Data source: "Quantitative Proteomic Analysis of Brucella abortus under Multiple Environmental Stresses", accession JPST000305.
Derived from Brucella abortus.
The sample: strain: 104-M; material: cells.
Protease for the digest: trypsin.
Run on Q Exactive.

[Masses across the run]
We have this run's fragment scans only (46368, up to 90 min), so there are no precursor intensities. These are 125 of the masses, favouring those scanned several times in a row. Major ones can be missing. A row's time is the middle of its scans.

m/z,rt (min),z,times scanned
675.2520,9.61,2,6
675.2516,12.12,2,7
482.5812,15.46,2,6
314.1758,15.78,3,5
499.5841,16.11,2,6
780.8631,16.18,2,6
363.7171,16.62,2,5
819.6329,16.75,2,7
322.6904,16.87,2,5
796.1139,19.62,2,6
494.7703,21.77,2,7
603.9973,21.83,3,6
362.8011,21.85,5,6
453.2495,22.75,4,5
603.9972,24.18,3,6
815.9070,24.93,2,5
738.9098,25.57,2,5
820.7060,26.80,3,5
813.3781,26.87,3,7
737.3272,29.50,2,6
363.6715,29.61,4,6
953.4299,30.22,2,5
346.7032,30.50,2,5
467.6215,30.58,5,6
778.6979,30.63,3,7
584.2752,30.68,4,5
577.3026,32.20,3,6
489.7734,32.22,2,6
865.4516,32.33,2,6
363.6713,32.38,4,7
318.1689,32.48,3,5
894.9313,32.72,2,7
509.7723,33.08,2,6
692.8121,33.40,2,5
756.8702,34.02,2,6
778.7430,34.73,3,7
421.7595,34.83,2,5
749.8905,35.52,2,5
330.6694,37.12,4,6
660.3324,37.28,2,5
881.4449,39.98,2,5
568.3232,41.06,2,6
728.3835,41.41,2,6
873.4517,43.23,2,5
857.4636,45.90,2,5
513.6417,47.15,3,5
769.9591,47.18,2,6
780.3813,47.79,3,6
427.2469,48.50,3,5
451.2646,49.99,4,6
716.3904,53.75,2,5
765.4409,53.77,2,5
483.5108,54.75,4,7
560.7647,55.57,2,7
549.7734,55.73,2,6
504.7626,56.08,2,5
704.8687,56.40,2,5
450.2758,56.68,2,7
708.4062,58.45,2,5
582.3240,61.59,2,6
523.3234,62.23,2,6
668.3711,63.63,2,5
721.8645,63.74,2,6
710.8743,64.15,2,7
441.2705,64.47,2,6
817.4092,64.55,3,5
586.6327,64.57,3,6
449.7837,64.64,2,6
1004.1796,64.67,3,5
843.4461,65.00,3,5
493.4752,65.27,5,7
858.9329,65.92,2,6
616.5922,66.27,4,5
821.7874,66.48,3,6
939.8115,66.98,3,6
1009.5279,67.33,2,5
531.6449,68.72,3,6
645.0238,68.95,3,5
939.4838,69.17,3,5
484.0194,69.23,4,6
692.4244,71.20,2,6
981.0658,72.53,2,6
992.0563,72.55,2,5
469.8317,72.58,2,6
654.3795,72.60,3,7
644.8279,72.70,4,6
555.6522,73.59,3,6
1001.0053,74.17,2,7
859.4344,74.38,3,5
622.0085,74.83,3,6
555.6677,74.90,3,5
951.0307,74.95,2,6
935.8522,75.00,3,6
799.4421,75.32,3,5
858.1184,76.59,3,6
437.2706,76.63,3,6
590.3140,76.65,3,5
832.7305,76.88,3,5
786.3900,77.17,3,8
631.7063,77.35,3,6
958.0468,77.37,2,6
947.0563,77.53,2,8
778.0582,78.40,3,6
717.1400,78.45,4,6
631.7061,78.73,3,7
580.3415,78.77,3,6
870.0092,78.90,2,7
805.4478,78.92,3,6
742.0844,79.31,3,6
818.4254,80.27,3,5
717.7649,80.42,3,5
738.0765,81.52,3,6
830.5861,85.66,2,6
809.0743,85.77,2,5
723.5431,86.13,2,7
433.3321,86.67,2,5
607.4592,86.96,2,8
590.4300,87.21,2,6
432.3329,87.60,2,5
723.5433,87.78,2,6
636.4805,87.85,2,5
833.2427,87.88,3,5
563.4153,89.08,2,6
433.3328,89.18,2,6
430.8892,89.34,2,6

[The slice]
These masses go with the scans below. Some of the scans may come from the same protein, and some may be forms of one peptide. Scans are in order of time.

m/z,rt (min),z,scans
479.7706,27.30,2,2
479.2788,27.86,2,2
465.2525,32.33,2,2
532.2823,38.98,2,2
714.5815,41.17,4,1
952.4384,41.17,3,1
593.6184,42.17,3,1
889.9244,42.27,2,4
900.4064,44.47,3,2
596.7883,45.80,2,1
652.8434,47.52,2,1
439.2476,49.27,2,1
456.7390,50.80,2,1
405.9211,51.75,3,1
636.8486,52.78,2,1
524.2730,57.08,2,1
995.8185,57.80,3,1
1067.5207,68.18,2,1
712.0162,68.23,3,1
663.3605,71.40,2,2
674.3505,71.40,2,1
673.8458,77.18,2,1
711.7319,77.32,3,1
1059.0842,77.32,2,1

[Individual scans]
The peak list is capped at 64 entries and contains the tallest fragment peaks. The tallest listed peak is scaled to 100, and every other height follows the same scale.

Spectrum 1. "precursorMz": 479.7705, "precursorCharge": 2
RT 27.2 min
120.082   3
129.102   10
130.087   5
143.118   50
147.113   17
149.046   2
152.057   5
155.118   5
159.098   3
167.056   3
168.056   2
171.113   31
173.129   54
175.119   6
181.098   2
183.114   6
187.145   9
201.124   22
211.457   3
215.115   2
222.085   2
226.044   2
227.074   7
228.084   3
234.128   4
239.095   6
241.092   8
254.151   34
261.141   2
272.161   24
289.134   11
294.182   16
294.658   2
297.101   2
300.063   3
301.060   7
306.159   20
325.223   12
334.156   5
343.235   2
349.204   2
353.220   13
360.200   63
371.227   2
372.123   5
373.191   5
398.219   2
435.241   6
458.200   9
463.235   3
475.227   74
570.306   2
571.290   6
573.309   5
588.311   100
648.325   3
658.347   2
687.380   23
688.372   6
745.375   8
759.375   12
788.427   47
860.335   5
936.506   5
Proposed peptide: AVTVLN(deam)GAGR
Estimated confidence: almost certain
Identified fragments:
120.082   3 [?]
129.102   10 [?]
130.087   5 [?]
143.118   50 [a2]
147.113   17 [?]
149.046   2 [?]
152.057   5 [?]
155.118   5 [?]
159.098   3 [?]
167.056   3 [?]
168.056   2 [?]
171.113   31 [b2]
173.129   54 [int. VT-CO]
175.119   6 [y1]
181.098   2 [?]
183.114   6 [int. VT-H2O]
187.145   9 [?]
201.124   22 [int. VT]
211.457   3 [?]
215.115   2 [y2-NH3]
222.085   2 [?]
226.044   2 [?]
227.074   7 [?]
228.084   3 [?]
234.128   4 [?]
239.095   6 [?]
241.092   8 [?]
254.151   34 [b3-H2O]
261.141   2 [?]
272.161   24 [b3]
289.134   11 [?]
294.182   16 [?]
294.658   2 [y6++]
297.101   2 [?]
300.063   3 [?]
301.060   7 [?]
306.159   20 [?]
325.223   12 [?]
334.156   5 [?]
343.235   2 [a4]
349.204   2 [?]
353.220   13 [b4-H2O]
360.200   63 [y4]
371.227   2 [b4]
372.123   5 [?]
373.191   5 [?]
398.219   2 [?]
435.241   6 [y9-H2O++]
458.200   9 [y5-NH3]
463.235   3 [?]
475.227   74 [y5]
570.306   2 [?]
571.290   6 [y6-NH3]
573.309   5 [?]
588.311   100 [y6]
648.325   3 [?]
658.347   2 [?]
687.380   23 [y7]
688.372   6 [?]
745.375   8 [?]
759.375   12 [?]
788.427   47 [y8]
860.335   5 [?]
936.506   5 [?]

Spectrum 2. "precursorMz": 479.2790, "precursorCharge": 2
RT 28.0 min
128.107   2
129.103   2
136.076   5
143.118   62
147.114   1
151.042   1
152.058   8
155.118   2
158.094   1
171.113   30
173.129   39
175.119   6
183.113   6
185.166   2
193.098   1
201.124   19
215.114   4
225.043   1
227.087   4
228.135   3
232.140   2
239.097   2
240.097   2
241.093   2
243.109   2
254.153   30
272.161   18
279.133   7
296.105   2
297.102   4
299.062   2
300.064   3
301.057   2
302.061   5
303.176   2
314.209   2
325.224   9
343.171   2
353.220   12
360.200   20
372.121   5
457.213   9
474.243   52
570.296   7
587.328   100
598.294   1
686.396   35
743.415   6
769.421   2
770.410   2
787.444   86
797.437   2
Compared with scan 1, this peptide measures about 0.98 Da lighter. The peaks in common include that scan's b2, b3, y1 and y4. Shifted by that mass: that scan's y5 to 474.243, y6 to 587.328, y7 to 686.396, y8 to 787.444.
Proposed peptide: AVTVLNGAGR
Estimated confidence: almost certain
Identified fragments:
128.107   2 [?]
129.103   2 [?]
136.076   5 [?]
143.118   62 [a2]
147.114   1 [?]
151.042   1 [?]
152.058   8 [?]
155.118   2 [?]
158.094   1 [y1-NH3]
171.113   30 [b2]
173.129   39 [int. VT-CO]
175.119   6 [y1]
183.113   6 [int. VT-H2O]
185.166   2 [?]
193.098   1 [?]
201.124   19 [int. VT]
215.114   4 [y2-NH3]
225.043   1 [?]
227.087   4 [?]
228.135   3 [int. LN]
232.140   2 [y2]
239.097   2 [?]
240.097   2 [?]
241.093   2 [?]
243.109   2 [int. NGA]
254.153   30 [b3-H2O]
272.161   18 [b3]
279.133   7 [?]
296.105   2 [?]
297.102   4 [?]
299.062   2 [?]
300.064   3 [?]
301.057   2 [?]
302.061   5 [?]
303.176   2 [y3]
314.209   2 [int. TVL]
325.224   9 [?]
343.171   2 [y4-NH3]
353.220   12 [b4-H2O]
360.200   20 [y4]
372.121   5 [?]
457.213   9 [y5-NH3]
474.243   52 [y5]
570.296   7 [y6-NH3]
587.328   100 [y6]
598.294   1 [?]
686.396   35 [y7]
743.415   6 [?]
769.421   2 [?]
770.410   2 [y8-NH3]
787.444   86 [y8]
797.437   2 [?]

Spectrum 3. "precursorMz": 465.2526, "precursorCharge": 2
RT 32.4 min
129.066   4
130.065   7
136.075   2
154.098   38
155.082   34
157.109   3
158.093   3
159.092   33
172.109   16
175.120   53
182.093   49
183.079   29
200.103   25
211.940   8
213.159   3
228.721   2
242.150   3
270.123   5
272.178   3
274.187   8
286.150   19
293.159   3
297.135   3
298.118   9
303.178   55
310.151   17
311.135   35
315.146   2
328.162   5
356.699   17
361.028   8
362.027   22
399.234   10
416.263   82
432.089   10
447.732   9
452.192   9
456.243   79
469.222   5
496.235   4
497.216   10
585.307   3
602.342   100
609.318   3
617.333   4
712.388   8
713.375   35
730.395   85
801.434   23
Proposed peptide: QAQWLQR
Estimated confidence: almost certain
Identified fragments:
129.066   4 [?]
130.065   7 [?]
136.075   2 [?]
154.098   38 [?]
155.082   34 [?]
157.109   3 [y1-H2O]
158.093   3 [y1-NH3]
159.092   33 [imm(W)]
172.109   16 [a2]
175.120   53 [y1]
182.093   49 [b2-H2O]
183.079   29 [b2-NH3]
200.103   25 [b2]
211.940   8 [?]
213.159   3 [?]
228.721   2 [?]
242.150   3 [int. LQ]
270.123   5 [?]
272.178   3 [?]
274.187   8 [?]
286.150   19 [y2-NH3]
293.159   3 [y4-NH3++]
297.135   3 [?]
298.118   9 [?]
303.178   55 [y2]
310.151   17 [b3-H2O]
311.135   35 [b3-NH3]
315.146   2 [int. QW]
328.162   5 [b3]
356.699   17 [?]
361.028   8 [?]
362.027   22 [?]
399.234   10 [y3-NH3]
416.263   82 [y3]
432.089   10 [?]
447.732   9 [?]
452.192   9 [?]
456.243   79 [precursor-H2O++]
469.222   5 [?]
496.235   4 [b4-H2O]
497.216   10 [b4-NH3]
585.307   3 [?]
602.342   100 [y4]
609.318   3 [b5-H2O]
617.333   4 [?]
712.388   8 [?]
713.375   35 [y5-NH3]
730.395   85 [y5]
801.434   23 [y6]

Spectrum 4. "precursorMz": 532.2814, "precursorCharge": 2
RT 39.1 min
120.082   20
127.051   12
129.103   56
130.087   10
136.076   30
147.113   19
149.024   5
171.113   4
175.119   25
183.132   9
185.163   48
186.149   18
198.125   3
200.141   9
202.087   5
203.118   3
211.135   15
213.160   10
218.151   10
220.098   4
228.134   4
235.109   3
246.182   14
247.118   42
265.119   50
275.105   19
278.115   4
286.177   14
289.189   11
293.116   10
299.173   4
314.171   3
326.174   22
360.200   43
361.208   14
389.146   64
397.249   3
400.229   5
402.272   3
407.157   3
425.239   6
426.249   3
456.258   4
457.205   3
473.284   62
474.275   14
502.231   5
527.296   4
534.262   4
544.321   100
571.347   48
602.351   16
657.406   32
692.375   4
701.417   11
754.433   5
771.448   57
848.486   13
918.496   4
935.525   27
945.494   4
Proposed peptide: EYNLALGQR
Estimated confidence: almost certain
Identified fragments:
120.082   20 [?]
127.051   12 [?]
129.103   56 [?]
130.087   10 [?]
136.076   30 [imm(Y)]
147.113   19 [?]
149.024   5 [?]
171.113   4 [int. LG]
175.119   25 [y1]
183.132   9 [?]
185.163   48 [?]
186.149   18 [?]
198.125   3 [?]
200.141   9 [int. NL-CO]
202.087   5 [?]
203.118   3 [?]
211.135   15 [?]
213.160   10 [?]
218.151   10 [?]
220.098   4 [?]
228.134   4 [int. NL]
235.109   3 [?]
246.182   14 [?]
247.118   42 [?]
265.119   50 [a2]
275.105   19 [b2-H2O]
278.115   4 [int. YN]
286.177   14 [?]
289.189   11 [?]
293.116   10 [b2]
299.173   4 [int. NLA]
314.171   3 [?]
326.174   22 [?]
360.200   43 [y3]
361.208   14 [?]
389.146   64 [b3-H2O]
397.249   3 [?]
400.229   5 [?]
402.272   3 [?]
407.157   3 [b3]
425.239   6 [?]
426.249   3 [?]
456.258   4 [y4-NH3]
457.205   3 [?]
473.284   62 [y4]
474.275   14 [?]
502.231   5 [b4-H2O]
527.296   4 [y5-NH3]
534.262   4 [?]
544.321   100 [y5]
571.347   48 [?]
602.351   16 [?]
657.406   32 [y6]
692.375   4 [?]
701.417   11 [?]
754.433   5 [?]
771.448   57 [y7]
848.486   13 [?]
918.496   4 [?]
935.525   27 [?]
945.494   4 [?]
Further peaks fit a co-eluting peptide: KSFVAELAAK (2+), giving y1 147.113, y2 218.151, y3 289.189, y4 402.272, y6 602.351, y7 701.417, y8 848.486, y9 935.525

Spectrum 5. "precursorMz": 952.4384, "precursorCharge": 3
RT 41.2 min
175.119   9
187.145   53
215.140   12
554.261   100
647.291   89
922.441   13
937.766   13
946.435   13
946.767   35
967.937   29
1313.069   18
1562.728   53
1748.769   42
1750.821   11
Proposed peptide: TISYGNERPVAVC(cam)DADTC(cam)WSQNRR
Estimated confidence: about even
Identified fragments:
175.119   9 [y1]
187.145   53 [a2]
215.140   12 [b2]
554.261   100 [y8++]
647.291   89 [y10++]
922.441   13 [?]
937.766   13 [?]
946.435   13 [precursor-H2O+++]
946.767   35 [precursor-NH3+++]
967.937   29 [y16++]
1313.069   18 [?]
1562.728   53 [b14]
1748.769   42 [?]
1750.821   11 [?]

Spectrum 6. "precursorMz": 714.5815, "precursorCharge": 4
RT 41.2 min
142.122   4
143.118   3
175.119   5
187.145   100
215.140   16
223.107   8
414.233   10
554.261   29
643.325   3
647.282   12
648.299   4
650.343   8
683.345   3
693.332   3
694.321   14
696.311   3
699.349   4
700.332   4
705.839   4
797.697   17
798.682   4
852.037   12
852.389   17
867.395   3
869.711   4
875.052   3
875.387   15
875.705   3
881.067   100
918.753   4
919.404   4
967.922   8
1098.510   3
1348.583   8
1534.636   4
Proposed peptide: TISYGNERPVAVC(cam)DADTC(cam)WSQNRR
Estimated confidence: highly likely
Identified fragments:
142.122   4 [?]
143.118   3 [?]
175.119   5 [y1]
187.145   100 [a2]
215.140   16 [b2]
223.107   8 [?]
414.233   10 [?]
554.261   29 [y8++]
643.325   3 [y5-NH3]
647.282   12 [y10++]
648.299   4 [?]
650.343   8 [?]
683.345   3 [?]
693.332   3 [?]
694.321   14 [?]
696.311   3 [?]
699.349   4 [?]
700.332   4 [?]
705.839   4 [?]
797.697   17 [y20+++]
798.682   4 [?]
852.037   12 [y21+++]
852.389   17 [?]
867.395   3 [?]
869.711   4 [?]
875.052   3 [?]
875.387   15 [?]
875.705   3 [?]
881.067   100 [y22+++]
918.753   4 [y23+++]
919.404   4 [y15++]
967.922   8 [y16++]
1098.510   3 [?]
1348.583   8 [?]
1534.636   4 [?]

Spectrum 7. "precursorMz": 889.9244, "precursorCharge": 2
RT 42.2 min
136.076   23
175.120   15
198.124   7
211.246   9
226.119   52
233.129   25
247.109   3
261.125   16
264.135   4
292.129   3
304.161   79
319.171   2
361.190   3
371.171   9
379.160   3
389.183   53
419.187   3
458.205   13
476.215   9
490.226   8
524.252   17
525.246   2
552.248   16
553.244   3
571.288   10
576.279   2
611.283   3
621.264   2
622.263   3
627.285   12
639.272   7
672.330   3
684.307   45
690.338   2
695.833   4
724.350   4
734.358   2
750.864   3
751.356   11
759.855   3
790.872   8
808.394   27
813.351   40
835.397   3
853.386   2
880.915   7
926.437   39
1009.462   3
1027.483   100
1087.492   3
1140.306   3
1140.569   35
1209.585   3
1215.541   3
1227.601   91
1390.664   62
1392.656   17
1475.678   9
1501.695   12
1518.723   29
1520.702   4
Proposed peptide: YPQYSITIEGHADER
Estimated confidence: almost certain
Identified fragments:
136.076   23 [imm(Y)]
175.120   15 [y1]
198.124   7 [int. PQ-CO]
211.246   9 [?]
226.119   52 [int. PQ]
233.129   25 [a2]
247.109   3 [?]
261.125   16 [b2]
264.135   4 [int. QY-CO]
292.129   3 [int. QY]
304.161   79 [y2]
319.171   2 [?]
361.190   3 [a3]
371.171   9 [b3-H2O]
379.160   3 [int. QYS]
389.183   53 [b3]
419.187   3 [y3]
458.205   13 [?]
476.215   9 [int. PQYS]
490.226   8 [y4]
524.252   17 [a4]
525.246   2 [?]
552.248   16 [b4]
553.244   3 [?]
571.288   10 [?]
576.279   2 [?]
611.283   3 [a5]
621.264   2 [b5-H2O]
622.263   3 [?]
627.285   12 [y5]
639.272   7 [b5]
672.330   3 [?]
684.307   45 [y6]
690.338   2 [?]
695.833   4 [y12++]
724.350   4 [?]
734.358   2 [b6-H2O]
750.864   3 [y13-H2O++]
751.356   11 [y13-NH3++]
759.855   3 [y13++]
790.872   8 [?]
808.394   27 [y14++]
813.351   40 [y7]
835.397   3 [b7-H2O]
853.386   2 [?]
880.915   7 [precursor-H2O++]
926.437   39 [y8]
1009.462   3 [y9-H2O]
1027.483   100 [y9]
1087.492   3 [?]
1140.306   3 [?]
1140.569   35 [y10]
1209.585   3 [y11-H2O]
1215.541   3 [?]
1227.601   91 [y11]
1390.664   62 [y12]
1392.656   17 [?]
1475.678   9 [b13]
1501.695   12 [y13-NH3]
1518.723   29 [y13]
1520.702   4 [?]

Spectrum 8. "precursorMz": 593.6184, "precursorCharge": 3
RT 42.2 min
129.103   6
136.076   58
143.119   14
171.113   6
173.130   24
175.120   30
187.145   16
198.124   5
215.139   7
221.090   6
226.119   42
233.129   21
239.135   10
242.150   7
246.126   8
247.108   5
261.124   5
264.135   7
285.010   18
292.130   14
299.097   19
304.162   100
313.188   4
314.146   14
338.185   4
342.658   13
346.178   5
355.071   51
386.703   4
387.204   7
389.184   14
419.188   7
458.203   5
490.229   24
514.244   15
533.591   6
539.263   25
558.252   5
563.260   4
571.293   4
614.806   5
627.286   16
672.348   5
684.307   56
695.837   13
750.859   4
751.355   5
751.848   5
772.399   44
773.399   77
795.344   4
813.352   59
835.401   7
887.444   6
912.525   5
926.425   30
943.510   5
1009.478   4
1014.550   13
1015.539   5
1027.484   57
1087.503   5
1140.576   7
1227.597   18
The same neutral mass as scan 7, in a different charge state and at about the same time. Recurring here: that scan's y5, y6, y7, y8, y9, y10, y11 and y12++.
Proposed peptide: YPQYSITIEGHADER
Estimated confidence: almost certain
Identified fragments:
129.103   6 [?]
136.076   58 [imm(Y)]
143.119   14 [?]
171.113   6 [?]
173.130   24 [?]
175.120   30 [y1]
187.145   16 [int. IT-CO]
198.124   5 [int. PQ-CO]
215.139   7 [int. IT]
221.090   6 [?]
226.119   42 [int. PQ]
233.129   21 [a2]
239.135   10 [?]
242.150   7 [?]
246.126   8 [?]
247.108   5 [?]
261.124   5 [b2]
264.135   7 [int. QY-CO]
285.010   18 [?]
292.130   14 [int. QY]
299.097   19 [?]
304.162   100 [y2]
313.188   4 [?]
314.146   14 [y5++]
338.185   4 [?]
342.658   13 [y6++]
346.178   5 [?]
355.071   51 [?]
386.703   4 [?]
387.204   7 [?]
389.184   14 [b3]
419.188   7 [y3]
458.203   5 [?]
490.229   24 [y4]
514.244   15 [y9++]
533.591   6 [?]
539.263   25 [y14+++]
558.252   5 [?]
563.260   4 [?]
571.293   4 [?]
614.806   5 [?]
627.286   16 [y5]
672.348   5 [?]
684.307   56 [y6]
695.837   13 [y12++]
750.859   4 [y13-H2O++]
751.355   5 [y13-NH3++]
751.848   5 [?]
772.399   44 [?]
773.399   77 [?]
795.344   4 [y7-H2O]
813.352   59 [y7]
835.401   7 [b7-H2O]
887.444   6 [?]
912.525   5 [?]
926.425   30 [y8]
943.510   5 [?]
1009.478   4 [y9-H2O]
1014.550   13 [?]
1015.539   5 [?]
1027.484   57 [y9]
1087.503   5 [?]
1140.576   7 [y10]
1227.597   18 [y11]

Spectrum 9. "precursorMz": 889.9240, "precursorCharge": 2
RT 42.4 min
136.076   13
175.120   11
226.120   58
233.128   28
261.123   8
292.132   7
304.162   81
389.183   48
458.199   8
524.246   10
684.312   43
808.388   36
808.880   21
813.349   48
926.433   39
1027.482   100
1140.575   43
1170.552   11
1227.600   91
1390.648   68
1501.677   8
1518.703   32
Same neutral mass as scan 8, in a different charge state and at about the same time. Recurring here: that scan's y1, y2, y6, y7, y8, y9, y10 and y11.
Proposed peptide: YPQYSITIEGHADER
Estimated confidence: almost certain
Identified fragments:
136.076   13 [imm(Y)]
175.120   11 [y1]
226.120   58 [int. PQ]
233.128   28 [a2]
261.123   8 [b2]
292.132   7 [int. QY]
304.162   81 [y2]
389.183   48 [b3]
458.199   8 [?]
524.246   10 [?]
684.312   43 [y6]
808.388   36 [y14++]
808.880   21 [?]
813.349   48 [y7]
926.433   39 [y8]
1027.482   100 [y9]
1140.575   43 [y10]
1170.552   11 [?]
1227.600   91 [y11]
1390.648   68 [y12]
1501.677   8 [y13-NH3]
1518.703   32 [y13]

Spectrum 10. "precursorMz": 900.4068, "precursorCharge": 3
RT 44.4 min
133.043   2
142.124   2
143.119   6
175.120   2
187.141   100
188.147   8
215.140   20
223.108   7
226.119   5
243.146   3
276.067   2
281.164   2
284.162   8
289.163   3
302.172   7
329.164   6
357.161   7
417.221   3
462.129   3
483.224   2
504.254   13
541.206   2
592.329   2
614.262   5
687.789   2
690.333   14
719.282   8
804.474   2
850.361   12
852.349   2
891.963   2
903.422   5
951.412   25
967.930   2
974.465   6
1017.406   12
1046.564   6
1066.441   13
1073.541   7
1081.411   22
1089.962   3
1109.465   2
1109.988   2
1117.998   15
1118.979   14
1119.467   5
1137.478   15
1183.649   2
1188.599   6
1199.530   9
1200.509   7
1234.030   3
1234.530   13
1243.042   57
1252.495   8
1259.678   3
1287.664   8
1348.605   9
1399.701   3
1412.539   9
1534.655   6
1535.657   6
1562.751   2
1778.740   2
Proposed peptide: TISYGNERPVAVC(cam)DADTC(cam)WSQNR
Estimated confidence: almost certain
Identified fragments:
133.043   2 [imm(C(cam))]
142.124   2 [?]
143.119   6 [?]
175.120   2 [y1]
187.141   100 [a2]
188.147   8 [?]
215.140   20 [b2]
223.108   7 [?]
226.119   5 [?]
243.146   3 [?]
276.067   2 [int. C(cam)D]
281.164   2 [?]
284.162   8 [b3-H2O]
289.163   3 [y2]
302.172   7 [b3]
329.164   6 [?]
357.161   7 [?]
417.221   3 [y3]
462.129   3 [int. C(cam)DAD]
483.224   2 [?]
504.254   13 [y4]
541.206   2 [?]
592.329   2 [?]
614.262   5 [?]
687.789   2 [?]
690.333   14 [y5]
719.282   8 [?]
804.474   2 [?]
850.361   12 [y6]
852.349   2 [?]
891.963   2 [?]
903.422   5 [b8-H2O]
951.412   25 [y7]
967.930   2 [y16++]
974.465   6 [?]
1017.406   12 [?]
1046.564   6 [?]
1066.441   13 [y8]
1073.541   7 [?]
1081.411   22 [?]
1089.962   3 [b19-NH3++]
1109.465   2 [y19-NH3++]
1109.988   2 [?]
1117.998   15 [y19++]
1118.979   14 [?]
1119.467   5 [y9-H2O]
1137.478   15 [y9]
1183.649   2 [?]
1188.599   6 [b11]
1199.530   9 [y20++]
1200.509   7 [?]
1234.030   3 [y21-H2O++]
1234.530   13 [y21-NH3++]
1243.042   57 [y21++]
1252.495   8 [y10]
1259.678   3 [a12]
1287.664   8 [b12]
1348.605   9 [?]
1399.701   3 [?]
1412.539   9 [y11]
1534.655   6 [?]
1535.657   6 [?]
1562.751   2 [b14]
1778.740   2 [y15]

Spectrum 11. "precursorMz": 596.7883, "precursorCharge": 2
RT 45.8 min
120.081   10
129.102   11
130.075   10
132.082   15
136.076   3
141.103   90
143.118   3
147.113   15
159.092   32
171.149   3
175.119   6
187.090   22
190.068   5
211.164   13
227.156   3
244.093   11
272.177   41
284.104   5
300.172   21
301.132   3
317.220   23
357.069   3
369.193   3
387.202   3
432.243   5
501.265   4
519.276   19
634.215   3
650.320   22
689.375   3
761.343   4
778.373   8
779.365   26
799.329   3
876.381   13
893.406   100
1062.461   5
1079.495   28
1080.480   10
Proposed peptide: IWNEMSDGLK
Estimated confidence: almost certain
Identified fragments:
120.081   10 [?]
129.102   11 [y1-H2O]
130.075   10 [?]
132.082   15 [?]
136.076   3 [?]
141.103   90 [?]
143.118   3 [?]
147.113   15 [y1]
159.092   32 [imm(W)]
171.149   3 [?]
175.119   6 [?]
187.090   22 [?]
190.068   5 [?]
211.164   13 [?]
227.156   3 [?]
244.093   11 [int. NE]
272.177   41 [a2]
284.104   5 [?]
300.172   21 [b2]
301.132   3 [int. WN]
317.220   23 [y3]
357.069   3 [?]
369.193   3 [?]
387.202   3 [?]
432.243   5 [y4]
501.265   4 [y5-H2O]
519.276   19 [y5]
634.215   3 [?]
650.320   22 [y6]
689.375   3 [?]
761.343   4 [?]
778.373   8 [?]
779.365   26 [y7]
799.329   3 [?]
876.381   13 [y8-NH3]
893.406   100 [y8]
1062.461   5 [y9-NH3]
1079.495   28 [y9]
1080.480   10 [?]

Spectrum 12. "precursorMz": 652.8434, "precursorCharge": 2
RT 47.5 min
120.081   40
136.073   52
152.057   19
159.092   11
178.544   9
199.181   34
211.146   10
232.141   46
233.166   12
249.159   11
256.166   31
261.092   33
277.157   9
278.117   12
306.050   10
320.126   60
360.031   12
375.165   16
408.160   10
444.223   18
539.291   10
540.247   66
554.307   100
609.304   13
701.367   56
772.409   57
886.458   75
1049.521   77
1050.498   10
Proposed peptide: AAIYNAFPNARP
Estimated confidence: highly likely
Identified fragments:
120.081   40 [imm(F)]
136.073   52 [imm(Y)]
152.057   19 [?]
159.092   11 [?]
178.544   9 [?]
199.181   34 [?]
211.146   10 [?]
232.141   46 [?]
233.166   12 [?]
249.159   11 [int. IY-CO]
256.166   31 [b3]
261.092   33 [?]
277.157   9 [int. IY]
278.117   12 [int. YN]
306.050   10 [?]
320.126   60 [?]
360.031   12 [?]
375.165   16 [?]
408.160   10 [?]
444.223   18 [?]
539.291   10 [?]
540.247   66 [?]
554.307   100 [y5]
609.304   13 [?]
701.367   56 [y6]
772.409   57 [y7]
886.458   75 [y8]
1049.521   77 [y9]
1050.498   10 [?]

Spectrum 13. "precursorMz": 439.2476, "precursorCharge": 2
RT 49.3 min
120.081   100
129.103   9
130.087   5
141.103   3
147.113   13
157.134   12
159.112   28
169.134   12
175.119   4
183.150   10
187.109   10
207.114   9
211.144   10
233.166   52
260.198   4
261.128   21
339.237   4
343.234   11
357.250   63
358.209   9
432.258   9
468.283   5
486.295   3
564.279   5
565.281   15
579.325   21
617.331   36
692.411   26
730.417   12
Proposed peptide: FLMEPLK
Estimated confidence: almost certain
Identified fragments:
120.081   100 [imm(F)]
129.103   9 [y1-H2O]
130.087   5 [y1-NH3]
141.103   3 [?]
147.113   13 [y1]
157.134   12 [?]
159.112   28 [?]
169.134   12 [?]
175.119   4 [?]
183.150   10 [int. PL-CO]
187.109   10 [?]
207.114   9 [?]
211.144   10 [int. PL]
233.166   52 [a2]
260.198   4 [y2]
261.128   21 [?]
339.237   4 [y3-H2O]
343.234   11 [?]
357.250   63 [y3]
358.209   9 [?]
432.258   9 [?]
468.283   5 [y4-H2O]
486.295   3 [y4]
564.279   5 [?]
565.281   15 [?]
579.325   21 [?]
617.331   36 [y5]
692.411   26 [?]
730.417   12 [y6]

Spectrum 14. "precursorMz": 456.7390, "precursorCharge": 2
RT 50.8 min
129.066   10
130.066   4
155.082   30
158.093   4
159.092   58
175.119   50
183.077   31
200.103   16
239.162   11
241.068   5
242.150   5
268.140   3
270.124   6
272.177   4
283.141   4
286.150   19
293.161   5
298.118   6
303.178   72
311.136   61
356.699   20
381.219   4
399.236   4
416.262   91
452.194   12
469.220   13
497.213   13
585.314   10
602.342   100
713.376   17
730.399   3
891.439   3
Against scan 3, the neutral mass is about 17.03 Da lighter. Recurring here: scan 3's y1, y2, y3, y4 and y5. Shifted by that mass: that scan's b2 to 183.077, b3 to 311.136.
Proposed peptide: (pyro)-QAQWLQR
Estimated confidence: almost certain
Identified fragments:
129.066   10 [?]
130.066   4 [?]
155.082   30 [a2]
158.093   4 [y1-NH3]
159.092   58 [imm(W)]
175.119   50 [y1]
183.077   31 [b2]
200.103   16 [int. AQ]
239.162   11 [?]
241.068   5 [?]
242.150   5 [int. LQ]
268.140   3 [?]
270.124   6 [?]
272.177   4 [?]
283.141   4 [a3]
286.150   19 [y2-NH3]
293.161   5 [y4-NH3++]
298.118   6 [?]
303.178   72 [y2]
311.136   61 [b3]
356.699   20 [?]
381.219   4 [?]
399.236   4 [y3-NH3]
416.262   91 [y3]
452.194   12 [?]
469.220   13 [a4]
497.213   13 [b4]
585.314   10 [y4-NH3]
602.342   100 [y4]
713.376   17 [y5-NH3]
730.399   3 [y5]
891.439   3 [?]

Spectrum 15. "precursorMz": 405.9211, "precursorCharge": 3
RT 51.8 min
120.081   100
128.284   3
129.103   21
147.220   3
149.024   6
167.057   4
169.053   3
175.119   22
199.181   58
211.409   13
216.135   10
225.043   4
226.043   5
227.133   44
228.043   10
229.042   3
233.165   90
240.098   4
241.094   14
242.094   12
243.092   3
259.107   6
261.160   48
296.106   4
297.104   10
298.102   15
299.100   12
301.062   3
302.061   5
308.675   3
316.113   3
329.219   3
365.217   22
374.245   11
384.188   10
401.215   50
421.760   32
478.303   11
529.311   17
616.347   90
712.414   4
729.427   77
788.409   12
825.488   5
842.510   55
Proposed peptide: LFILLSKPER
Estimated confidence: almost certain
Identified fragments:
120.081   100 [imm(F)]
128.284   3 [?]
129.103   21 [?]
147.220   3 [?]
149.024   6 [?]
167.057   4 [?]
169.053   3 [?]
175.119   22 [y1]
199.181   58 [?]
211.409   13 [?]
216.135   10 [int. SK]
225.043   4 [?]
226.043   5 [?]
227.133   44 [?]
228.043   10 [?]
229.042   3 [?]
233.165   90 [a2]
240.098   4 [?]
241.094   14 [?]
242.094   12 [?]
243.092   3 [?]
259.107   6 [?]
261.160   48 [b2]
296.106   4 [?]
297.104   10 [?]
298.102   15 [?]
299.100   12 [?]
301.062   3 [?]
302.061   5 [?]
308.675   3 [y5++]
316.113   3 [?]
329.219   3 [int. LSK]
365.217   22 [y6++]
374.245   11 [b3]
384.188   10 [y3-NH3]
401.215   50 [y3]
421.760   32 [y7++]
478.303   11 [y8++]
529.311   17 [y4]
616.347   90 [y5]
712.414   4 [?]
729.427   77 [y6]
788.409   12 [?]
825.488   5 [y7-NH3]
842.510   55 [y7]

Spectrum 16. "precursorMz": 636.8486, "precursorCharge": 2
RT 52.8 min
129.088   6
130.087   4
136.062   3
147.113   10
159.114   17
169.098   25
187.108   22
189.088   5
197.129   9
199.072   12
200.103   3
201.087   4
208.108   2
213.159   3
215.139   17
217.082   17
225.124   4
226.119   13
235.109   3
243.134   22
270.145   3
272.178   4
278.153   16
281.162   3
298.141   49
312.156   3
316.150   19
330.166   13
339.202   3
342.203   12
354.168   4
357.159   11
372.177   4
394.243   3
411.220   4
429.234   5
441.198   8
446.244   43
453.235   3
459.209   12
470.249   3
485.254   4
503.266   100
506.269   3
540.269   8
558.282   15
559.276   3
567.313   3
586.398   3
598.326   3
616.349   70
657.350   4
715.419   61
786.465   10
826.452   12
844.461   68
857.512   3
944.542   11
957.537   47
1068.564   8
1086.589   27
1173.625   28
Proposed peptide: VSELEVLGPAMK
Estimated confidence: almost certain
Identified fragments:
129.088   6 [?]
130.087   4 [y1-NH3]
136.062   3 [?]
147.113   10 [y1]
159.114   17 [a2]
169.098   25 [b2-H2O]
187.108   22 [b2]
189.088   5 [int. SE-CO]
197.129   9 [?]
199.072   12 [int. SE-H2O]
200.103   3 [?]
201.087   4 [?]
208.108   2 [?]
213.159   3 [int. VL]
215.139   17 [int. EL-CO]
217.082   17 [int. SE]
225.124   4 [int. EL-H2O]
226.119   13 [int. GPA]
235.109   3 [?]
243.134   22 [int. EL]
270.145   3 [?]
272.178   4 [?]
278.153   16 [y2]
281.162   3 [?]
298.141   49 [b3-H2O]
312.156   3 [int. SEL-H2O]
316.150   19 [b3]
330.166   13 [int. SEL]
339.202   3 [int. LGPA]
342.203   12 [int. LEV]
354.168   4 [int. ELE-H2O]
357.159   11 [int. GPAM]
372.177   4 [int. ELE]
394.243   3 [?]
411.220   4 [b4-H2O]
429.234   5 [b4]
441.198   8 [?]
446.244   43 [y4]
453.235   3 [?]
459.209   12 [int. SELE]
470.249   3 [?]
485.254   4 [?]
503.266   100 [y5]
506.269   3 [?]
540.269   8 [b5-H2O]
558.282   15 [b5]
559.276   3 [?]
567.313   3 [?]
586.398   3 [?]
598.326   3 [?]
616.349   70 [y6]
657.350   4 [b6]
715.419   61 [y7]
786.465   10 [?]
826.452   12 [y8-H2O]
844.461   68 [y8]
857.512   3 [?]
944.542   11 [?]
957.537   47 [y9]
1068.564   8 [y10-H2O]
1086.589   27 [y10]
1173.625   28 [y11]

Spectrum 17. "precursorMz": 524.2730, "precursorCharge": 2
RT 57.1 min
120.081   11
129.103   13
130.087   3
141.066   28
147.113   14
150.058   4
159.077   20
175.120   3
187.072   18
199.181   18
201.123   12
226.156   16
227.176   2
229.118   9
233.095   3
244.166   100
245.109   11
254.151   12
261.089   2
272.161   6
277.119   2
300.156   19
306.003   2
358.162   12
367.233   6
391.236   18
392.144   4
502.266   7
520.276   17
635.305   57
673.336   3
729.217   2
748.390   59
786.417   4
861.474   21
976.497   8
Proposed peptide: ADLLDEFPK
Estimated confidence: almost certain
Identified fragments:
120.081   11 [imm(F)]
129.103   13 [y1-H2O]
130.087   3 [y1-NH3]
141.066   28 [?]
147.113   14 [y1]
150.058   4 [?]
159.077   20 [a2]
175.120   3 [?]
187.072   18 [b2]
199.181   18 [int. LL-CO]
201.123   12 [int. DL-CO]
226.156   16 [y2-H2O]
227.176   2 [int. LL]
229.118   9 [int. DL]
233.095   3 [?]
244.166   100 [y2]
245.109   11 [?]
254.151   12 [?]
261.089   2 [?]
272.161   6 [a3]
277.119   2 [int. EF]
300.156   19 [b3]
306.003   2 [?]
358.162   12 [int. LDE]
367.233   6 [?]
391.236   18 [y3]
392.144   4 [int. DEF]
502.266   7 [y4-H2O]
520.276   17 [y4]
635.305   57 [y5]
673.336   3 [?]
729.217   2 [?]
748.390   59 [y6]
786.417   4 [?]
861.474   21 [y7]
976.497   8 [y8]

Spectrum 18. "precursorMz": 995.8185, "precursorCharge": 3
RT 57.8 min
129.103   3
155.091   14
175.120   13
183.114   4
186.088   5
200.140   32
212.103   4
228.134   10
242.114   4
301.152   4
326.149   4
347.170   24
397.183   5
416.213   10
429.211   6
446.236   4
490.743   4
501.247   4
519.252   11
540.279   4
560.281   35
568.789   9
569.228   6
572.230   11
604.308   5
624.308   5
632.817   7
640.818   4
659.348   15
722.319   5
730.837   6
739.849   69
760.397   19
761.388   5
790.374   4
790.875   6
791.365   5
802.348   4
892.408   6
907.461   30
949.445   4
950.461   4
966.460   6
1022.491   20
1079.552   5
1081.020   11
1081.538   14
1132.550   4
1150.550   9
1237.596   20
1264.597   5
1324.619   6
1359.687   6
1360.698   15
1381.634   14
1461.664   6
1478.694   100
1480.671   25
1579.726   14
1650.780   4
Proposed peptide: NLPNNAGDLGLGAGAATPGSSQDFTVNVGDR
Estimated confidence: almost certain
Identified fragments:
129.103   3 [?]
155.091   14 [?]
175.120   13 [y1]
183.114   4 [?]
186.088   5 [int. NA]
200.140   32 [a2]
212.103   4 [int. PN]
228.134   10 [b2]
242.114   4 [int. PGS]
301.152   4 [int. GAAT]
326.149   4 [int. PNN]
347.170   24 [y3]
397.183   5 [int. PNNA]
416.213   10 [?]
429.211   6 [y4-NH3]
446.236   4 [y4]
490.743   4 [?]
501.247   4 [?]
519.252   11 [?]
540.279   4 [?]
560.281   35 [y5]
568.789   9 [?]
569.228   6 [int. PNNAGD]
572.230   11 [int. PGSSQD]
604.308   5 [?]
624.308   5 [b6]
632.817   7 [?]
640.818   4 [?]
659.348   15 [y6]
722.319   5 [?]
730.837   6 [y14-H2O++]
739.849   69 [y14++]
760.397   19 [y7]
761.388   5 [?]
790.374   4 [y15++]
790.875   6 [y15++ iso1]
791.365   5 [?]
802.348   4 [?]
892.408   6 [b9-NH3]
907.461   30 [y8]
949.445   4 [b10-NH3]
950.461   4 [?]
966.460   6 [b10]
1022.491   20 [y9]
1079.552   5 [b11]
1081.020   11 [?]
1081.538   14 [?]
1132.550   4 [y10-H2O]
1150.550   9 [y10]
1237.596   20 [y11]
1264.597   5 [?]
1324.619   6 [y12]
1359.687   6 [?]
1360.698   15 [?]
1381.634   14 [y13]
1461.664   6 [y14-NH3]
1478.694   100 [y14]
1480.671   25 [?]
1579.726   14 [y15]
1650.780   4 [y16]

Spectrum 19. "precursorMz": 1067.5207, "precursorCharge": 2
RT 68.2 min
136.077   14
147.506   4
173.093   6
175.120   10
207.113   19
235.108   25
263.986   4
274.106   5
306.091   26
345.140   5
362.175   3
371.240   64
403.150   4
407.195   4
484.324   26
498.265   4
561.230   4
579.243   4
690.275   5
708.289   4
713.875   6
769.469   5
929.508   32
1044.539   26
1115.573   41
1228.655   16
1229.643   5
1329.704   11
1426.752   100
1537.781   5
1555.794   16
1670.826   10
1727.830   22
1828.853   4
Proposed peptide: AYATGDEPTLADC(cam)WVLPVR
Estimated confidence: almost certain
Identified fragments:
136.077   14 [imm(Y)]
147.506   4 [?]
173.093   6 [int. AT]
175.120   10 [y1]
207.113   19 [a2]
235.108   25 [b2]
263.986   4 [?]
274.106   5 [int. TGD]
306.091   26 [?]
345.140   5 [int. ATGD]
362.175   3 [?]
371.240   64 [y3]
403.150   4 [int. TGDE]
407.195   4 [b4]
484.324   26 [y4]
498.265   4 [?]
561.230   4 [b6-H2O]
579.243   4 [b6]
690.275   5 [b7-H2O]
708.289   4 [b7]
713.875   6 [y12++]
769.469   5 [y6]
929.508   32 [y7]
1044.539   26 [y8]
1115.573   41 [y9]
1228.655   16 [y10]
1229.643   5 [?]
1329.704   11 [y11]
1426.752   100 [y12]
1537.781   5 [y13-H2O]
1555.794   16 [y13]
1670.826   10 [y14]
1727.830   22 [y15]
1828.853   4 [?]

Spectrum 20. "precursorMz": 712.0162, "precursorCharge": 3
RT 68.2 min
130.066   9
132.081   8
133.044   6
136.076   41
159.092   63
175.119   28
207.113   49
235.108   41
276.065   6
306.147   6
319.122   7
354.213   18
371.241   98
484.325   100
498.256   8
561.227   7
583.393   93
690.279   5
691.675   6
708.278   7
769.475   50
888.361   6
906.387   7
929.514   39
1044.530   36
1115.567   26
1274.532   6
The same neutral mass as scan 19, in a different charge state and at about the same time. Shared peaks include scan 19's b2, b7, y1, y3, y4, y6, y8 and y9.
Proposed peptide: AYATGDEPTLADC(cam)WVLPVR
Estimated confidence: almost certain
Identified fragments:
130.066   9 [?]
132.081   8 [?]
133.044   6 [imm(C(cam))]
136.076   41 [imm(Y)]
159.092   63 [imm(W)]
175.119   28 [y1]
207.113   49 [a2]
235.108   41 [b2]
276.065   6 [int. DC(cam)]
306.147   6 [b3]
319.122   7 [?]
354.213   18 [y3-NH3]
371.241   98 [y3]
484.325   100 [y4]
498.256   8 [int. PTLAD]
561.227   7 [b6-H2O]
583.393   93 [y5]
690.279   5 [b7-H2O]
691.675   6 [?]
708.278   7 [b7]
769.475   50 [y6]
888.361   6 [?]
906.387   7 [b9]
929.514   39 [?]
1044.530   36 [y8]
1115.567   26 [y9]
1274.532   6 [?]

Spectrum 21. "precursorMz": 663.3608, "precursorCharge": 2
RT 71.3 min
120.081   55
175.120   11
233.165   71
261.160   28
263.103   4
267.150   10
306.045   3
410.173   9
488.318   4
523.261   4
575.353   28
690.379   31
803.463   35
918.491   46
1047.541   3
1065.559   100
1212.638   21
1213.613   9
Proposed peptide: IFFDLDSSLIR
Estimated confidence: almost certain
Identified fragments:
120.081   55 [imm(F)]
175.120   11 [y1]
233.165   71 [a2]
261.160   28 [b2]
263.103   4 [int. FD]
267.150   10 [?]
306.045   3 [?]
410.173   9 [int. FFD]
488.318   4 [y4]
523.261   4 [b4]
575.353   28 [y5]
690.379   31 [y6]
803.463   35 [y7]
918.491   46 [y8]
1047.541   3 [y9-H2O]
1065.559   100 [y9]
1212.638   21 [y10]
1213.613   9 [?]

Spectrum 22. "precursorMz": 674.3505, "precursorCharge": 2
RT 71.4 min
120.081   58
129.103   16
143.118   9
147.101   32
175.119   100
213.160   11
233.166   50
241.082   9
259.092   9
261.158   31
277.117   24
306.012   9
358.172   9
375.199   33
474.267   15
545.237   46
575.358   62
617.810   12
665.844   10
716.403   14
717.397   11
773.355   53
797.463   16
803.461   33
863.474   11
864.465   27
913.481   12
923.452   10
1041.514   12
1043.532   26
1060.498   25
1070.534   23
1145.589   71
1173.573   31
Against scan 21, this peptide measures about 21.98 Da heavier. The peaks in common include scan 21's b2, y1, y5 and y7. Shifted by that mass: that scan's b4 to 545.237.
Proposed peptide: IFFDLDSSLIR and a sodium ion in place of a proton (+21.982 Da), position not fixed by the fragments
Estimated confidence: highly likely
Identified fragments:
120.081   58 [imm(F)]
129.103   16 [?]
143.118   9 [?]
147.101   32 [?]
175.119   100 [y1]
213.160   11 [?]
233.166   50 [a2]
241.082   9 [?]
259.092   9 [?]
261.158   31 [b2]
277.117   24 [?]
306.012   9 [?]
358.172   9 [?]
375.199   33 [?]
474.267   15 [?]
545.237   46 [b4]
575.358   62 [y5]
617.810   12 [y10++]
665.844   10 [precursor-NH3++]
716.403   14 [?]
717.397   11 [?]
773.355   53 [b6]
797.463   16 [?]
803.461   33 [y7]
863.474   11 [?]
864.465   27 [?]
913.481   12 [?]
923.452   10 [y8-NH3]
1041.514   12 [?]
1043.532   26 [?]
1060.498   25 [b9]
1070.534   23 [?]
1145.589   71 [a10]
1173.573   31 [b10]

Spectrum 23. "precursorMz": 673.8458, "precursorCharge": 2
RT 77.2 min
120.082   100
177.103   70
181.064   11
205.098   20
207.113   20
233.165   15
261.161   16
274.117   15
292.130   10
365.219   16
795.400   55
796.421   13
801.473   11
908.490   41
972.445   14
Proposed peptide: GFSFLGMEIFAK
Estimated confidence: highly likely
Identified fragments:
120.082   100 [imm(F)]
177.103   70 [a2]
181.064   11 [?]
205.098   20 [b2]
207.113   20 [?]
233.165   15 [int. FL-CO]
261.161   16 [int. FL]
274.117   15 [b3-H2O]
292.130   10 [b3]
365.219   16 [y3]
795.400   55 [y7]
796.421   13 [?]
801.473   11 [?]
908.490   41 [y8]
972.445   14 [?]

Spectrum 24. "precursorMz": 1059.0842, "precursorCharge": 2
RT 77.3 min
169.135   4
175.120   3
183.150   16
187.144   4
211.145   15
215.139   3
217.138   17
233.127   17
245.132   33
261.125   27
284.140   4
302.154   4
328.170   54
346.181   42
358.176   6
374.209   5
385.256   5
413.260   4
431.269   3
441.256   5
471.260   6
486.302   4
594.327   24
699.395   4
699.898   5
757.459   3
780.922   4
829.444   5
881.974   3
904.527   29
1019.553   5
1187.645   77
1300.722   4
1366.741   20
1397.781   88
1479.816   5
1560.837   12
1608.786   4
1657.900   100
Proposed peptide: LMTLPYPLPADFGTITPLR via the M+1 peak
Estimated confidence: almost certain
Identified fragments:
169.135   4 [?]
175.120   3 [y1]
183.150   16 [int. LP-CO]
187.144   4 [int. TL-CO]
211.145   15 [int. LP]
215.139   3 [int. TL]
217.138   17 [a2]
233.127   17 [int. PY-CO]
245.132   33 [b2]
261.125   27 [int. PY]
284.140   4 [?]
302.154   4 [?]
328.170   54 [b3-H2O]
346.181   42 [b3]
358.176   6 [int. PYP]
374.209   5 [int. LPY]
385.256   5 [y3]
413.260   4 [?]
431.269   3 [?]
441.256   5 [b4-H2O]
471.260   6 [int. LPYP]
486.302   4 [y4]
594.327   24 [y11++]
699.395   4 [y13++]
699.898   5 [y13++ iso1]
757.459   3 [y7]
780.922   4 [y14++]
829.444   5 [?]
881.974   3 [?]
904.527   29 [y8]
1019.553   5 [y9]
1187.645   77 [y11]
1300.722   4 [y12]
1366.741   20 [?]
1397.781   88 [y13]
1479.816   5 [?]
1560.837   12 [y14]
1608.786   4 [?]
1657.900   100 [y15]

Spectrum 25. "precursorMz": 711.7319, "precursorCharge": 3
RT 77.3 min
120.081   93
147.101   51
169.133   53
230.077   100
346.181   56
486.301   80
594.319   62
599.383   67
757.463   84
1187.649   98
Proposed peptide: LM(ox)TLPYPLPADFGTITPLR via the M+1 peak
Estimated confidence: about even
Identified fragments:
120.081   93 [imm(F)]
147.101   51 [?]
169.133   53 [?]
230.077   100 [?]
346.181   56 [?]
486.301   80 [y4]
594.319   62 [y11++]
599.383   67 [y5]
757.463   84 [y7]
1187.649   98 [y11]

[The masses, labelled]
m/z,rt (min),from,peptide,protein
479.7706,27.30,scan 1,AVTVLN(deam)GAGR,pal
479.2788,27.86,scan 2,AVTVLNGAGR,pal
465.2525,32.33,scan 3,QAQWLQR,pal
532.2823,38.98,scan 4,EYNLALGQR,pal
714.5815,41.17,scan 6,TISYGNERPVAVC(cam)DADTC(cam)WSQNRR,pal
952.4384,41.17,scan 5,TISYGNERPVAVC(cam)DADTC(cam)WSQNRR (uncertain),"pal, if the peptide is right"
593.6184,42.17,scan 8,YPQYSITIEGHADER,pal
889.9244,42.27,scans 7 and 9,YPQYSITIEGHADER,pal
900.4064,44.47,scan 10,TISYGNERPVAVC(cam)DADTC(cam)WSQNR,pal
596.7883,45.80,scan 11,IWNEMSDGLK,Glutathione S-transferase family protein (Q57DR6)
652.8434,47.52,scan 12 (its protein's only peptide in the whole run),AAIYNAFPNARP,Uncharacterized protein (Q577C3) (rests on one peptide)
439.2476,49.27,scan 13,FLMEPLK,Glutathione S-transferase family protein (Q57DR6)
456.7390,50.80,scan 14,(pyro)-QAQWLQR,pal
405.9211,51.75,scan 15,LFILLSKPER,Glutathione S-transferase family protein (Q57DR6)
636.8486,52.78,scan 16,VSELEVLGPAMK,Glutathione S-transferase family protein (Q57DR6)
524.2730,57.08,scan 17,ADLLDEFPK,Glutathione S-transferase family protein (Q57DR6)
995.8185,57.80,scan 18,NLPNNAGDLGLGAGAATPGSSQDFTVNVGDR,pal
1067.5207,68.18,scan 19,AYATGDEPTLADC(cam)WVLPVR,Glutathione S-transferase family protein (Q57DR6)
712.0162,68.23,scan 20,AYATGDEPTLADC(cam)WVLPVR,Glutathione S-transferase family protein (Q57DR6)
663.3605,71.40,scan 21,IFFDLDSSLIR,pal
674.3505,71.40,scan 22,IFFDLDSSLIR + a sodium ion in place of a proton (+21.982 Da) (site open),pal
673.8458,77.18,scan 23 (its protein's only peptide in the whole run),GFSFLGMEIFAK,Hypothetical cytochrome b561 (Q579S5) (rests on one peptide)
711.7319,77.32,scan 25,LM(ox)TLPYPLPADFGTITPLR via the M+1 peak (uncertain),"Glutathione S-transferase family protein (Q57DR6), if the peptide is right"
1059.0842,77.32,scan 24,LMTLPYPLPADFGTITPLR via the M+1 peak,Glutathione S-transferase family protein (Q57DR6)

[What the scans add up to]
- Scans 1, 2, 3, 4, 6, 7, 8, 9, 10, 14, 18, 21 and 22: 8 peptides of Peptidoglycan-associated lipoprotein (pal, P0A3S9). These scans cover residues 30-71, 81-102, 106-114 and 135-168 of its 168 residues. Scan 5 may belong here too.
- Scans 11, 13, 15, 16, 17, 19, 20 and 24: 7 peptides of Glutathione S-transferase family protein (BruAb1_0852, Q57DR6). These scans cover residues 28-46, 95-116, 143-168, 174-182 and 199-208 of its 215 residues. Scan 25 may belong here too.